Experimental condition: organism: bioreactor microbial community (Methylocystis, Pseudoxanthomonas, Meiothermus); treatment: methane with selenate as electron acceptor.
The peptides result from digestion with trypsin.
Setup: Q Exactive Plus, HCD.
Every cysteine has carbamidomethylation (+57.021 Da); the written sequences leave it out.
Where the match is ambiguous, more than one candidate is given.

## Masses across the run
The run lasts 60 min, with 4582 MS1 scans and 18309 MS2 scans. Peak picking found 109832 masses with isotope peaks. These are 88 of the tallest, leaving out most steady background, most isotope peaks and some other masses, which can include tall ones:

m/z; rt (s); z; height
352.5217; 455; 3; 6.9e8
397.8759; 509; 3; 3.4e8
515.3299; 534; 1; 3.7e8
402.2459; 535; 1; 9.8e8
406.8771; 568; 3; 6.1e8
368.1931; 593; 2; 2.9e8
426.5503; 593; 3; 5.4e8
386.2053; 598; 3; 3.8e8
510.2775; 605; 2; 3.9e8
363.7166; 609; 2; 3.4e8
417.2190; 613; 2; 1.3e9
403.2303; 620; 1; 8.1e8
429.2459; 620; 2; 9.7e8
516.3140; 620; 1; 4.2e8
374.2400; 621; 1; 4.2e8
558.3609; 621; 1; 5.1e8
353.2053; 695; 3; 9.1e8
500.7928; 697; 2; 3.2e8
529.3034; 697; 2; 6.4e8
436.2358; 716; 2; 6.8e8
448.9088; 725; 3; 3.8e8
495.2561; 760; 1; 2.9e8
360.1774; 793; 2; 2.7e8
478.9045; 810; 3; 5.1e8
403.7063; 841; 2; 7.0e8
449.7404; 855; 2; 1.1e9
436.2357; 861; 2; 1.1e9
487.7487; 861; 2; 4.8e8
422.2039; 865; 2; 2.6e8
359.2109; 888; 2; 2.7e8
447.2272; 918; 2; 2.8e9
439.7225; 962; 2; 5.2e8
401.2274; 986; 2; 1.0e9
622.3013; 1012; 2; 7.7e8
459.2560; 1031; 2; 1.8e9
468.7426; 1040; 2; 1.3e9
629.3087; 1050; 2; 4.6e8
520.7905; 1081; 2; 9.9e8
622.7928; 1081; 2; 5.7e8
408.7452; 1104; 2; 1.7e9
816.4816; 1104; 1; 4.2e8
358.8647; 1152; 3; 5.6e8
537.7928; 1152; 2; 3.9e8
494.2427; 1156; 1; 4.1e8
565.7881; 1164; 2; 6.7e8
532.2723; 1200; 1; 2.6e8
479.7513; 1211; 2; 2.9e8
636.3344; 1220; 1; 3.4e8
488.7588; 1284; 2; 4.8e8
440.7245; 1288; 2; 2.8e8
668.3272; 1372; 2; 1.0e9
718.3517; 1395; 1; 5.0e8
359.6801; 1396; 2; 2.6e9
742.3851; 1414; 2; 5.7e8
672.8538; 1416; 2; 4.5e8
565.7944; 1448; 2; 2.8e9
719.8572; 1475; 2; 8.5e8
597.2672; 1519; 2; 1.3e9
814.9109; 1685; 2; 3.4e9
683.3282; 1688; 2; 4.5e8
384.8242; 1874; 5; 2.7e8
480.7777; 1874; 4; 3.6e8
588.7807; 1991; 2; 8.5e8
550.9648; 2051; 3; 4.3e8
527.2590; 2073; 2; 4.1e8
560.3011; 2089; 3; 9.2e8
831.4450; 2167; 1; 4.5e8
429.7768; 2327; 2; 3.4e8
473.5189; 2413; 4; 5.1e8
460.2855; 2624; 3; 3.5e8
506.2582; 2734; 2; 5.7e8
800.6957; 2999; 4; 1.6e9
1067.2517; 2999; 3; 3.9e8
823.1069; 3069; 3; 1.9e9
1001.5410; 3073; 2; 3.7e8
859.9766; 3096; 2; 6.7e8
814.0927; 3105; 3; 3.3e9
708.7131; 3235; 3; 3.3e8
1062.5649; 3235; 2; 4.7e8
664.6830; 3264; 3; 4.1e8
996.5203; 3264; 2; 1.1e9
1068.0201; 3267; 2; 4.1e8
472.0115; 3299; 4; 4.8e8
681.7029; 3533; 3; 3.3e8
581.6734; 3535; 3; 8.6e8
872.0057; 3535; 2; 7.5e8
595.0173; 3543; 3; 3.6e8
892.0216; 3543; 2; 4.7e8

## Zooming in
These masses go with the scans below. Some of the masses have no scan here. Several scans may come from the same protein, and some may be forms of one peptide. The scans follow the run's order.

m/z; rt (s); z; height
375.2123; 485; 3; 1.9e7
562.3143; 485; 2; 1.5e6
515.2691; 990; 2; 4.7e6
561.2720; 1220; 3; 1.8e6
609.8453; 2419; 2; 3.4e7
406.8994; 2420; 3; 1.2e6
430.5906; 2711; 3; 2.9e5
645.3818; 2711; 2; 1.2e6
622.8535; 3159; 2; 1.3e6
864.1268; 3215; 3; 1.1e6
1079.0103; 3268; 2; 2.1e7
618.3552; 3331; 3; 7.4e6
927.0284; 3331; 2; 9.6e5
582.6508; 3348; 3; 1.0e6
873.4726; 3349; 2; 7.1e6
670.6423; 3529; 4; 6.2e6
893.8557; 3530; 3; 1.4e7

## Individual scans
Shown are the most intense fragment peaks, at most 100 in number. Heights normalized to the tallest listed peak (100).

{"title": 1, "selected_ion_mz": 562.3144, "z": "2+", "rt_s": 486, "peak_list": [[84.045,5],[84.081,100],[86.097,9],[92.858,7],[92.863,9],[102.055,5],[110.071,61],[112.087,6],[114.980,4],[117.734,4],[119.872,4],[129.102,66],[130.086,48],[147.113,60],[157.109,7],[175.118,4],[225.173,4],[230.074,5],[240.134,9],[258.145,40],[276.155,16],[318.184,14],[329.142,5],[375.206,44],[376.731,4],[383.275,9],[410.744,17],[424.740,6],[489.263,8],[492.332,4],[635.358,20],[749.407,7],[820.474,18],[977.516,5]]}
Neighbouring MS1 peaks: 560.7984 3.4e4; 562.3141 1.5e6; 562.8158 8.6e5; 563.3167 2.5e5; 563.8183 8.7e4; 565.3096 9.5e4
Possible peptides:
#1 RIIHDNVEK	0.98
Source protein: LPS-assembly protein LptD (lptD, A0ABX6EG30, Methylocystis rosea)
Assigned peaks: imm. E-H2O at 84.045; imm. K-NH3 at 84.081; imm. L/I at 86.097; imm. E at 102.055; imm. H at 110.071; imm. R-NH3 at 112.087; y1-H2O at 129.102; y1-NH3 at 130.086; y1 at 147.113; y2-H2O at 258.145; y2 at 276.155; b5++ at 318.184; b6++ at 375.206; b3 at 383.275; b7++ at 424.740; y4 at 489.263; b5 at 635.358; b6 at 749.407; b8 at 977.516

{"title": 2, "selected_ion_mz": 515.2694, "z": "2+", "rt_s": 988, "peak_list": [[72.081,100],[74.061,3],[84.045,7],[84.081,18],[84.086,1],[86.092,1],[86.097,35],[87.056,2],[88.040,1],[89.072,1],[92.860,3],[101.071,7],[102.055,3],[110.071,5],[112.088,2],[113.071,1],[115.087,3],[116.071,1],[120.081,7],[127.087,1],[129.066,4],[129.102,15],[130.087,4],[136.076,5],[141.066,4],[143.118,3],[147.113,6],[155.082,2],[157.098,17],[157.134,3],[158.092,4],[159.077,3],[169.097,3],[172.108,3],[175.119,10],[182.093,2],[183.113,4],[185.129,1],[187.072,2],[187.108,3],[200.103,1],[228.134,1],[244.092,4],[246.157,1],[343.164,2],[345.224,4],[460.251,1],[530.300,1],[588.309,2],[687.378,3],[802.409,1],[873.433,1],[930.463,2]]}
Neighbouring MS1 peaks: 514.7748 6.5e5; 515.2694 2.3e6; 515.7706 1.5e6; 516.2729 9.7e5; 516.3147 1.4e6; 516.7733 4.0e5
Possible peptides:
#1 VGADVQDVAR	0.99
Source protein: a variant or close relative of UDP-glucose 6-dehydrogenase (ugdH, A0A9W6LQQ2, Methylocystis echinoides)
Assigned peaks: imm. V at 72.081; imm. Q-NH3 at 84.045; imm. D at 88.040; imm. Q at 101.071; imm. R-NH3 at 112.088; int(GA) at 129.066; a2 at 129.102; b2 at 157.098; y1-NH3 at 158.092; int(AD-CO) at 159.077; y1 at 175.119; int(AD) at 187.072; b3 at 228.134; int(QD) at 244.092; y2 at 246.157; b4 at 343.164; y3 at 345.224; y4 at 460.251; y5 at 588.309; y6 at 687.378; y7 at 802.409; y8 at 873.433; y9 at 930.463

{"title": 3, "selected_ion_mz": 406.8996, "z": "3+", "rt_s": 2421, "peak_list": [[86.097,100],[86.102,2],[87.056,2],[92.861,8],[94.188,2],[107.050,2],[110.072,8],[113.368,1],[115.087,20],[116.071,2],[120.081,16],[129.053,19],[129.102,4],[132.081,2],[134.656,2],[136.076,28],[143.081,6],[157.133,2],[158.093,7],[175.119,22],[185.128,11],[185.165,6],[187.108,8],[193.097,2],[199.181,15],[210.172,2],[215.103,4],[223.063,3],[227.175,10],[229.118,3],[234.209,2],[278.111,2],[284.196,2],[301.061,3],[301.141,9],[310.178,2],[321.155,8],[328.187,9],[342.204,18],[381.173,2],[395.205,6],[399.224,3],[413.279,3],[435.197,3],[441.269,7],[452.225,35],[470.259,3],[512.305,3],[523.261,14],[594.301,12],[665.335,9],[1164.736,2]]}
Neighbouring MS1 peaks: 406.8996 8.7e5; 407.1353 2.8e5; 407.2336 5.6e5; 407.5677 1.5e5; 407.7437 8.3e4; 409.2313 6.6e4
Possible peptides:
#1 ILDVIAAAGGYR	0.99
Source protein: Capsular polysaccharide biosynthesis protein (LMG27198_05800, A0A9W6GR89, Methylocystis echinoides)
Assigned peaks: imm. L/I at 86.097; int(AA-CO) at 115.087; imm. Y at 136.076; int(AA) at 143.081; int(IA-CO) at 157.133; y1-NH3 at 158.093; y1 at 175.119; int(IA) at 185.128; int(DV-CO) at 187.108; a2 at 199.181; int(DV) at 215.103; b2 at 227.175; int(LD) at 229.118; int(GGY) at 278.111; int(VIA) at 284.196; y2-NH3 at 321.155; int(LDV) at 328.187; b3 at 342.204; y3 at 395.205; int(DVIA) at 399.224; a4 at 413.279; y4-NH3 at 435.197; b4 at 441.269; y4 at 452.225; y5 at 523.261; y6 at 594.301; y7 at 665.335

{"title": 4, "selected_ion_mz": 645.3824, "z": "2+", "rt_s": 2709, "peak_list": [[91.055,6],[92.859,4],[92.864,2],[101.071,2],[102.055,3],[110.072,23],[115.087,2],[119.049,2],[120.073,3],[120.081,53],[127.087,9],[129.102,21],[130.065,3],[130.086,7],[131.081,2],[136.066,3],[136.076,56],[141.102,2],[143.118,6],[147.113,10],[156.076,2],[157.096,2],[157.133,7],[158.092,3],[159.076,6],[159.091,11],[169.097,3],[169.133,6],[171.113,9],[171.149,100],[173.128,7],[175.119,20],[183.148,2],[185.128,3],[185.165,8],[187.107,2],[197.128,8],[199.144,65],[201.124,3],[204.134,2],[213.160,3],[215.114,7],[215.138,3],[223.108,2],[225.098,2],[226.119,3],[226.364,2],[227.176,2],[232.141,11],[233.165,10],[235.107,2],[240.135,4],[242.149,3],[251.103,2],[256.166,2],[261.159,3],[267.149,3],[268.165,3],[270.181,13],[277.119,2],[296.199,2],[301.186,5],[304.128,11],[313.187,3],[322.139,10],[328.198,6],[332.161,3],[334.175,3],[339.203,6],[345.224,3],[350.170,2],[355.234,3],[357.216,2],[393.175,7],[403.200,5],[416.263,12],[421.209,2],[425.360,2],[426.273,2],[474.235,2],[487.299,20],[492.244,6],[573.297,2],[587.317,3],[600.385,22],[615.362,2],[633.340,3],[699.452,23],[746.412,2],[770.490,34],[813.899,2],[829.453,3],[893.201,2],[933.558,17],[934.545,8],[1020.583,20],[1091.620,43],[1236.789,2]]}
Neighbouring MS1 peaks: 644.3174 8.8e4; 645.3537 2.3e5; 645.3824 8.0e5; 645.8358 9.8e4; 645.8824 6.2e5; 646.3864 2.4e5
Possible peptides:
#1 VVASYAVLAAIGR	0.99
Source protein: TolC family outer membrane protein (F7D13_16525, A0ABX6EM35, Methylocystis rosea)
Assigned peaks: int(AS-CO) at 131.081; imm. Y at 136.076; int(VA-CO) at 143.118; int(LA-CO) at 157.133; y1-NH3 at 158.092; int(AS) at 159.076; int(VA) at 171.113; a2 at 171.149; y1 at 175.119; int(LA) at 185.128; int(VL-CO) at 185.165; b2 at 199.144; int(VL) at 213.160; y2-NH3 at 215.114; int(SY-CO) at 223.108; y2 at 232.141; int(YA) at 235.107; int(AIG) at 242.149; int(SY) at 251.103; int(LAA) at 256.166; b3 at 270.181; int(ASY-H2O) at 304.128; int(AAIG) at 313.187; int(ASY) at 322.139; y3-NH3 at 328.198; int(YAV) at 334.175; b4-H2O at 339.203; y3 at 345.224; int(AVLA) at 355.234; b4 at 357.216; int(ASYA) at 393.175; y4 at 416.263; int(VASY) at 421.209; y5 at 487.299; y6 at 600.385; y7 at 699.452; y8 at 770.490; y9 at 933.558; y10 at 1020.583; y11 at 1091.620

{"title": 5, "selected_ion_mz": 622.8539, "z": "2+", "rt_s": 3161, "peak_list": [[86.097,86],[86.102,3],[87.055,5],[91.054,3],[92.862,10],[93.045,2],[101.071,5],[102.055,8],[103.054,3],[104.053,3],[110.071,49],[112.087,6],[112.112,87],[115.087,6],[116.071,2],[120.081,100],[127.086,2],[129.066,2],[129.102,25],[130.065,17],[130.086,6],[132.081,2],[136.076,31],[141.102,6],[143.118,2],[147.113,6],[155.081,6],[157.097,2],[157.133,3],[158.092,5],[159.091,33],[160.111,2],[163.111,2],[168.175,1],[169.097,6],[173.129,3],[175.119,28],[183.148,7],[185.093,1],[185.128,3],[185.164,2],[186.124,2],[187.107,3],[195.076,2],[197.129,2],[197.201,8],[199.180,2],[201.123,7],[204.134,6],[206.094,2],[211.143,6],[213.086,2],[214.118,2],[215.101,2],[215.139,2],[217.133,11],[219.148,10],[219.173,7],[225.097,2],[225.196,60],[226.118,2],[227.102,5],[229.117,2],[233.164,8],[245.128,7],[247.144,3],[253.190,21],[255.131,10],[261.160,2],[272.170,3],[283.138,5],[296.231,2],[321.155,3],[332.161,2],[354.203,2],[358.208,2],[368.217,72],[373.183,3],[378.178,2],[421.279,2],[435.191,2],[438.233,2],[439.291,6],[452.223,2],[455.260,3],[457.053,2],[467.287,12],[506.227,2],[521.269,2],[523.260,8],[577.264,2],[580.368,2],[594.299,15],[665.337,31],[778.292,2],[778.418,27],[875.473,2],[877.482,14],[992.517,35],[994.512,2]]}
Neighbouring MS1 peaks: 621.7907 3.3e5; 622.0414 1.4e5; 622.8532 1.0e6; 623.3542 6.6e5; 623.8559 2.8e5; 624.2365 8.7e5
Relative to scan 3, the neutral mass is about 26.02 Da heavier. Recurring here: scan 3's y1, y4, y5, y6 and y7. Moved by the same mass: that scan's b2 to 253.190, b3 to 368.217, b4 to 467.287.
Possible peptides:
#1 [+26.0157]-ILDVIAAAGGYR	0.90
Source protein: Capsular polysaccharide biosynthesis protein (LMG27198_05800, A0A9W6GR89, Methylocystis echinoides)
Assigned peaks: imm. L/I at 86.097; int(AG-CO) at 101.071; imm. R-NH3 at 112.087; a1 at 112.112; int(AG) at 129.066; imm. Y at 136.076; int(IA-CO) at 157.133; y1-NH3 at 158.092; y1 at 175.119; int(IA) at 185.128; int(DV-CO) at 187.107; int(LD-CO) at 201.123; int(AAA) at 214.118; int(DV) at 215.101; a2 at 225.196; int(LD) at 229.117; b2 at 253.190; y2-NH3 at 321.155; b3 at 368.217; y3-NH3 at 378.178; y4-NH3 at 435.191; a4 at 439.291; y4 at 452.223; b4 at 467.287; y5-NH3 at 506.227; y5 at 523.260; y6-NH3 at 577.264; b5 at 580.368; y6 at 594.299; y7 at 665.337; y8 at 778.418; y9 at 877.482; y10 at 992.517

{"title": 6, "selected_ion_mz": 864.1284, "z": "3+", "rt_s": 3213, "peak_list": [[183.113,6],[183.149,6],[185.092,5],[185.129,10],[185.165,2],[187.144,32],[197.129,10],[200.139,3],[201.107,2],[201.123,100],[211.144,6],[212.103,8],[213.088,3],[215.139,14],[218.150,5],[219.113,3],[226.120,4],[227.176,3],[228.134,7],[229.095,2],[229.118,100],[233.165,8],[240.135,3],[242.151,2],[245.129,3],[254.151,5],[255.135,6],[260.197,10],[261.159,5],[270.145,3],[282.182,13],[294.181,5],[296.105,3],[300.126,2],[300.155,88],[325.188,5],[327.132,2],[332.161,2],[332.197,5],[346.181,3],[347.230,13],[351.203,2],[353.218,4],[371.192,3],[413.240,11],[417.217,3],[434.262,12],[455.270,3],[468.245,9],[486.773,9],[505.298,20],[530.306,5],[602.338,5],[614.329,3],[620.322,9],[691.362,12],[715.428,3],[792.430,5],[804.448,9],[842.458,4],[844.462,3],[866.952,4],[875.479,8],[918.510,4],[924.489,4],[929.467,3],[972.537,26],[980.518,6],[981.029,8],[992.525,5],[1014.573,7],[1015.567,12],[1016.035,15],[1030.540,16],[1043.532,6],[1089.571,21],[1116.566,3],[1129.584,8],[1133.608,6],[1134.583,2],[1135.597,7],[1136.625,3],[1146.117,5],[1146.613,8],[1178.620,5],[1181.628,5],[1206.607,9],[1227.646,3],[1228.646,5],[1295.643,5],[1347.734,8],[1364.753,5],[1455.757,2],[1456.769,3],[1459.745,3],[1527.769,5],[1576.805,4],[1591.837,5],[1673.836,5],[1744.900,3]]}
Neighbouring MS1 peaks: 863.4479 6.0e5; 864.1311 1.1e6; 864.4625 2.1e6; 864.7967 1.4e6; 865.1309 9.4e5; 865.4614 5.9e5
Possible peptides:
#1 DLALFANLRPAICYPALADASSLK	0.99
Source protein: 3-isopropylmalate dehydrogenase (leuB2, A0A9W6LQL4, Methylocystis echinoides)
Assigned peaks: int(LA) at 185.129; int(NL-CO) at 200.139; a2 at 201.123; int(FA) at 219.113; int(NL) at 228.134; b2 at 229.118; int(LF-CO) at 233.165; y2 at 260.197; int(LF) at 261.159; int(PAI) at 282.182; b3 at 300.155; int(YPA) at 332.161; int(ALF) at 332.197; y7++ at 346.181; y3 at 347.230; int(PALA) at 353.218; int(ALAD) at 371.192; b4 at 413.240; y4 at 434.262; int(ANLR) at 455.270; int(PALAD) at 468.245; y10++ at 486.773; y5 at 505.298; y6 at 620.322; y7 at 691.362; y8 at 804.448; y16++ at 866.952; y9 at 875.479; y10 at 972.537; y18++ at 980.518; b9 at 1014.573; y19++ at 1016.035; b19++ at 1043.532; y20++ at 1089.571; y11 at 1135.597; y21++ at 1146.117; y21++ isotope at 1146.613; y22++ at 1181.628; y12 at 1295.643; b13 at 1455.757; b13 isotope at 1456.769; y15 at 1576.805

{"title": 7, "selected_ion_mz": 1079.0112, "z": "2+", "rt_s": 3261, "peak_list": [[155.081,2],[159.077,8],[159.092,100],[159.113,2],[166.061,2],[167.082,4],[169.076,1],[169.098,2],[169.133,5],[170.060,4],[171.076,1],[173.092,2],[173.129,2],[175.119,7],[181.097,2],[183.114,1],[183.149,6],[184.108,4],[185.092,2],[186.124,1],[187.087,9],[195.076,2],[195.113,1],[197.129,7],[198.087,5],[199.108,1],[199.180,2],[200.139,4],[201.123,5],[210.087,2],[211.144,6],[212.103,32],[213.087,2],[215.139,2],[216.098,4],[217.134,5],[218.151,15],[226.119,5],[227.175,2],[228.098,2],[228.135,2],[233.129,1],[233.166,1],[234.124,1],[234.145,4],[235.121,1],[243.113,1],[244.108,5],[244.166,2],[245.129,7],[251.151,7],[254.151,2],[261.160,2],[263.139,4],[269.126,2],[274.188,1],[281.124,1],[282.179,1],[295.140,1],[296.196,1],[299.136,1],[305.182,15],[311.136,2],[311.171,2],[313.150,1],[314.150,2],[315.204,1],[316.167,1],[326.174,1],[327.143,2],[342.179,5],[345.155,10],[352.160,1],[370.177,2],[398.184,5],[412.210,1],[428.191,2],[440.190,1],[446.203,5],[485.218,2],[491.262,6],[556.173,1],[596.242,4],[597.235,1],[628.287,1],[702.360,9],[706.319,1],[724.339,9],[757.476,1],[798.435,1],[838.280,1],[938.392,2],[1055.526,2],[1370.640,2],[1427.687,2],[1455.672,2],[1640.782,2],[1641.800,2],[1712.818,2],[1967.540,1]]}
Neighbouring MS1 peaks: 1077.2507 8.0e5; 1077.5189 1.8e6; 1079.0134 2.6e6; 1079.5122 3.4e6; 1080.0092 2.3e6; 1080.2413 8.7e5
Possible peptides: unassigned

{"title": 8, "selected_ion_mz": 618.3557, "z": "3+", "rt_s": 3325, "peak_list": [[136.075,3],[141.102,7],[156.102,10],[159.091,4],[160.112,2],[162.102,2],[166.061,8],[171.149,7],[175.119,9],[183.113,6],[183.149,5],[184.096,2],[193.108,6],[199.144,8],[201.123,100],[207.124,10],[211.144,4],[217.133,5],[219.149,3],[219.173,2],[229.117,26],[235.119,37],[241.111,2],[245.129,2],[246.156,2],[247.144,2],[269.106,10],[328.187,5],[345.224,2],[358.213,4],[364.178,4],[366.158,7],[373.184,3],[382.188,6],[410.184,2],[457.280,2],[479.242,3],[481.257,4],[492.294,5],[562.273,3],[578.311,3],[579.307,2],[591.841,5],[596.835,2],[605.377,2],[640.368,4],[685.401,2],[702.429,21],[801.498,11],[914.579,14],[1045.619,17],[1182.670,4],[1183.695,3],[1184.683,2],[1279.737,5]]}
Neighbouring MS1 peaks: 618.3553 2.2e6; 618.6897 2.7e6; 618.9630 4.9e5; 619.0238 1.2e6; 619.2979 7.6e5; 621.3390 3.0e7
Possible peptides:
#1 DIVVFPHMIVPLFVAR	0.99
Source protein: Lon protease (lon, A0ABX6ELR3, Methylocystis rosea)
Assigned peaks: int(VV-CO) at 171.149; y1 at 175.119; int(PL-CO) at 183.149; int(VV) at 199.144; a2 at 201.123; int(PH-CO) at 207.124; int(PL) at 211.144; int(FP-CO) at 217.133; int(VF-CO) at 219.149; b2 at 229.117; int(PH) at 235.119; int(HM-CO) at 241.111; int(FP) at 245.129; y2 at 246.156; int(VF) at 247.144; int(HM) at 269.106; b3 at 328.187; y3 at 345.224; int(PLF) at 358.213; int(PHM) at 366.158; int(FPH) at 382.188; int(VPLF) at 457.280; int(PHMI) at 479.242; int(VFPH) at 481.257; y4 at 492.294; int(PHMIV) at 578.311; y10++ at 591.841; y5 at 605.377; y11++ at 640.368; y6-NH3 at 685.401; y6 at 702.429; y7 at 801.498; y8 at 914.579; y9 at 1045.619; y10 at 1182.670; y11 at 1279.737

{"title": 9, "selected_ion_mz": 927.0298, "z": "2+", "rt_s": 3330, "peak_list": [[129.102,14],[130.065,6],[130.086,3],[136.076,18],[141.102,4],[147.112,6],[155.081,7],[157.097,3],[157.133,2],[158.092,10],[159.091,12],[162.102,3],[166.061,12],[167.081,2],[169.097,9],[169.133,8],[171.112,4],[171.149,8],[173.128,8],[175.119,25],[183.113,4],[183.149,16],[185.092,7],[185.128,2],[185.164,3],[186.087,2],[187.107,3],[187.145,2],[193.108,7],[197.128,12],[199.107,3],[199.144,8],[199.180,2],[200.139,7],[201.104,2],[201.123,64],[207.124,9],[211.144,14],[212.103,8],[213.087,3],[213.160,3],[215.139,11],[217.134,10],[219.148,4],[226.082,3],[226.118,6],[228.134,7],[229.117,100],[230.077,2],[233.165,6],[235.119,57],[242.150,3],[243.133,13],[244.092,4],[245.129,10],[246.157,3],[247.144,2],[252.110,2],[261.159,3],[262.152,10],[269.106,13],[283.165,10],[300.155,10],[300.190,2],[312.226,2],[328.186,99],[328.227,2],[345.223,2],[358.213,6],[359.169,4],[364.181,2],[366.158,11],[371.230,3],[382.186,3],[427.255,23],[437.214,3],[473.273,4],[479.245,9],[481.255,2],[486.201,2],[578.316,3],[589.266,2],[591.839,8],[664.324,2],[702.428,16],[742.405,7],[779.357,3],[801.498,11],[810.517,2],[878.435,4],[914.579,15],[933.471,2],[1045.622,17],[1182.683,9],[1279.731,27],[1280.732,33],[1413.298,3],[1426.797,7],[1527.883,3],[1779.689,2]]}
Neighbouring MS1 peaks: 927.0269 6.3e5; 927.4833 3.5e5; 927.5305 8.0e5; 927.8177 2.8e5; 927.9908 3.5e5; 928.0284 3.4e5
The same neutral mass as scan 8, in a different charge state and at about the same time. Shared peaks include scan 8's y3, y6, y7, y8, y9, y10, y10++ and y11.
Possible peptides:
#1 DIVVFPHMIVPLFVAR	0.99
Source protein: Lon protease (lon, A0ABX6ELR3, Methylocystis rosea)
Assigned peaks: y1-NH3 at 158.092; int(VP-CO) at 169.133; int(VA) at 171.112; int(VV-CO) at 171.149; y1 at 175.119; int(PL-CO) at 183.149; int(IV-CO) at 185.164; int(VP) at 197.128; int(VV) at 199.144; a2 at 201.123; int(PH-CO) at 207.124; int(PL) at 211.144; int(IV) at 213.160; int(FP-CO) at 217.134; int(VF-CO) at 219.148; b2 at 229.117; int(LF-CO) at 233.165; int(PH) at 235.119; int(FP) at 245.129; y2 at 246.157; int(VF) at 247.144; int(LF) at 261.159; int(HM) at 269.106; a3 at 300.190; int(IVV) at 312.226; b3 at 328.186; y3 at 345.223; int(PLF) at 358.213; int(PHM) at 366.158; int(FPH) at 382.186; b4 at 427.255; int(PHMI) at 479.245; int(VFPH) at 481.255; y10++ at 591.839; y6 at 702.428; y7 at 801.498; y8 at 914.579; y9 at 1045.622; y10 at 1182.683; y11 at 1279.731; y11 isotope at 1280.732; y12 at 1426.797

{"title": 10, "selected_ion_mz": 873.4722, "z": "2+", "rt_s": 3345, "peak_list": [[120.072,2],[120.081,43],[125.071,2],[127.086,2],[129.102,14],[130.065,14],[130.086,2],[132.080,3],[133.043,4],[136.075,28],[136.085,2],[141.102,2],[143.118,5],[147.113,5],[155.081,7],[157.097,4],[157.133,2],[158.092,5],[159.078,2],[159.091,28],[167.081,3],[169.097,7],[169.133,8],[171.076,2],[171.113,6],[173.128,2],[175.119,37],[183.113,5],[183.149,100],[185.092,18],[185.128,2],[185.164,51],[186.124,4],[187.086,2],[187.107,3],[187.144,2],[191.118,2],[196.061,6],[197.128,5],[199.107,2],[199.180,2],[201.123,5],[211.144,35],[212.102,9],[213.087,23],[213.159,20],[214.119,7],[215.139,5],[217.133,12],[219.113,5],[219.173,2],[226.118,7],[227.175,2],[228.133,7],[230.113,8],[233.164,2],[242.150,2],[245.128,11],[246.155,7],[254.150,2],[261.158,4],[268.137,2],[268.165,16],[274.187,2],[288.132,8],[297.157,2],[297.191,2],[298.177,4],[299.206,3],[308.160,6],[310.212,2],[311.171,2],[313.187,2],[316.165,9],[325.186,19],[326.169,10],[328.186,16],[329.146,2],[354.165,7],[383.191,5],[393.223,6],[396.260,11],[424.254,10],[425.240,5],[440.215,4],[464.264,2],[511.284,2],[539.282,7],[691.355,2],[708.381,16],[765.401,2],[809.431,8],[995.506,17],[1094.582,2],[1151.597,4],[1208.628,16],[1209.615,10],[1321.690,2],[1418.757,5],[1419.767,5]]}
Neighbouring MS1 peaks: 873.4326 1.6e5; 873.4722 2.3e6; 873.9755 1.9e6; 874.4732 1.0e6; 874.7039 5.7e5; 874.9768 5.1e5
Possible peptides:
#1 IIDPVGGVWTPFAFAR	0.99
Source protein: LPS-assembly protein LptD (lptD, A0ABX6EG30, Methylocystis rosea)
Assigned peaks: imm. F at 120.081; y1-NH3 at 158.092; imm. W at 159.091; y1 at 175.119; a2 at 199.180; int(VGG) at 214.119; b2 at 227.175; y2 at 246.155; int(PVG) at 254.150; int(PVGG) at 311.171; int(VGGV) at 313.187; int(PFA) at 316.165; int(IDP) at 326.169; y3 at 393.223; int(IDPV) at 425.240; y4 at 464.264; y9-NH3++ at 539.282; y6-NH3 at 691.355; y6 at 708.381; y7 at 809.431; y8 at 995.506; y9 at 1094.582; y10 at 1151.597; y11 at 1208.628

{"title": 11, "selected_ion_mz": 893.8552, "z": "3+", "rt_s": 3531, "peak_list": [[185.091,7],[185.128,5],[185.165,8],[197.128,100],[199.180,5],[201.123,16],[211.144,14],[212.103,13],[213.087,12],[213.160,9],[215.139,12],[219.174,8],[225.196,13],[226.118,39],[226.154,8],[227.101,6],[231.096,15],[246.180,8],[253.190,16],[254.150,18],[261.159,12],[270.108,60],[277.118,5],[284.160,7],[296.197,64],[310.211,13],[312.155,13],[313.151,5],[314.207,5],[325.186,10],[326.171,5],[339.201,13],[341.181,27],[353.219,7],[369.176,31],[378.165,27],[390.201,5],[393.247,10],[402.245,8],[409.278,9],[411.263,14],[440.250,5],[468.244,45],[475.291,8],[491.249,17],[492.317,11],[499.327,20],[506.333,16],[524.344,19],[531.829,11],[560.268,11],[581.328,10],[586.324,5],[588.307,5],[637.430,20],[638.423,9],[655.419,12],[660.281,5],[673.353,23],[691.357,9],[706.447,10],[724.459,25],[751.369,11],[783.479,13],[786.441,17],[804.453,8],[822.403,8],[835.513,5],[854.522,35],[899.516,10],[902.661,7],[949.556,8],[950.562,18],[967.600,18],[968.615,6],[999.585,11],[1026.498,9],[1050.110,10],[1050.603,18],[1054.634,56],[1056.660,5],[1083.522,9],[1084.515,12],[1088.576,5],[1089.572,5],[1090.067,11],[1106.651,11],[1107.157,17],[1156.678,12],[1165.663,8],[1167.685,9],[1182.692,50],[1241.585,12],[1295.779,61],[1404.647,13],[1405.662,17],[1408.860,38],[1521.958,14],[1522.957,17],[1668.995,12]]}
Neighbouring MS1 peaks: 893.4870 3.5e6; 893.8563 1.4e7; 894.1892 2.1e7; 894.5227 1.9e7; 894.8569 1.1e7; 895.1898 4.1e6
Possible peptides:
#1 GDPVVLTVTEFLILQSLAQRPGVVK	0.99
Source protein: Transcriptional regulatory protein ChvI (LMG27198_35920, A0A9W6GXA4, Methylocystis echinoides)
Assigned peaks: y2 at 246.180; int(PGV) at 254.150; b3 at 270.108; int(PVV) at 296.197; int(DPV) at 312.155; int(VLT) at 314.207; a4 at 341.181; int(PGVV) at 353.219; b4 at 369.176; int(TEF) at 378.165; int(EFL) at 390.201; int(PVVL) at 409.278; a5 at 440.250; b5 at 468.244; int(TEFL) at 491.249; y5 at 499.327; b6 at 581.328; y6 at 655.419; y7 at 783.479; y8 at 854.522; y9 at 967.600; y18++ at 999.585; y19++ at 1050.110; y19++ isotope at 1050.603; y10 at 1054.634; y20++ at 1106.651; y20++ isotope at 1107.157; y11-NH3 at 1165.663; y11 at 1182.692; y12 at 1295.779; y13 at 1408.860; y14 at 1521.958; y14 isotope at 1522.957; y15 at 1668.995

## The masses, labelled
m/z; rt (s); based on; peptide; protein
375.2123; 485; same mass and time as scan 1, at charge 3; RIIHDNVEK; lptD
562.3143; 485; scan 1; RIIHDNVEK; lptD
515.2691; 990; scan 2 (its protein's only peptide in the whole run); VGADVQDVAR; a variant or close relative of ugdH (rests on one peptide)
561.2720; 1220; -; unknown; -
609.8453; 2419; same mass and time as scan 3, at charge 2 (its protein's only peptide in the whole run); ILDVIAAAGGYR; Capsular polysaccharide biosynthesis protein (A0A9W6GR89) (rests on one peptide)
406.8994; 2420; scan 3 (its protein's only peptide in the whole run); ILDVIAAAGGYR; Capsular polysaccharide biosynthesis protein (A0A9W6GR89) (rests on one peptide)
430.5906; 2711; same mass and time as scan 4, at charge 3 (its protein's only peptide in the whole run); VVASYAVLAAIGR; TolC family outer membrane protein (A0ABX6EM35) (rests on one peptide)
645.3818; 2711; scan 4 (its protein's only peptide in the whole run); VVASYAVLAAIGR; TolC family outer membrane protein (A0ABX6EM35) (rests on one peptide)
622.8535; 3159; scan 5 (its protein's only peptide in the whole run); [+26.0157]-ILDVIAAAGGYR; Capsular polysaccharide biosynthesis protein (A0A9W6GR89) (rests on one peptide)
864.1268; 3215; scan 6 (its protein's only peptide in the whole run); DLALFANLRPAICYPALADASSLK; leuB2 (rests on one peptide)
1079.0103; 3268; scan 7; unknown; -
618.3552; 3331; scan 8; DIVVFPHMIVPLFVAR; lon
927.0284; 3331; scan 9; DIVVFPHMIVPLFVAR; lon
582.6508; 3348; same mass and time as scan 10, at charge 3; IIDPVGGVWTPFAFAR; lptD
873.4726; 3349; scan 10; IIDPVGGVWTPFAFAR; lptD
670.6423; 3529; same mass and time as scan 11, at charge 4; GDPVVLTVTEFLILQSLAQRPGVVK; Transcriptional regulatory protein ChvI (A0A9W6GXA4)
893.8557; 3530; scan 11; GDPVVLTVTEFLILQSLAQRPGVVK; Transcriptional regulatory protein ChvI (A0A9W6GXA4)

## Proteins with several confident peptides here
- Scans 1 and 10: 2 peptides of LPS-assembly protein LptD (lptD, A0ABX6EG30, Methylocystis rosea). These scans cover residues 173-181 and 479-494 of its 860 residues.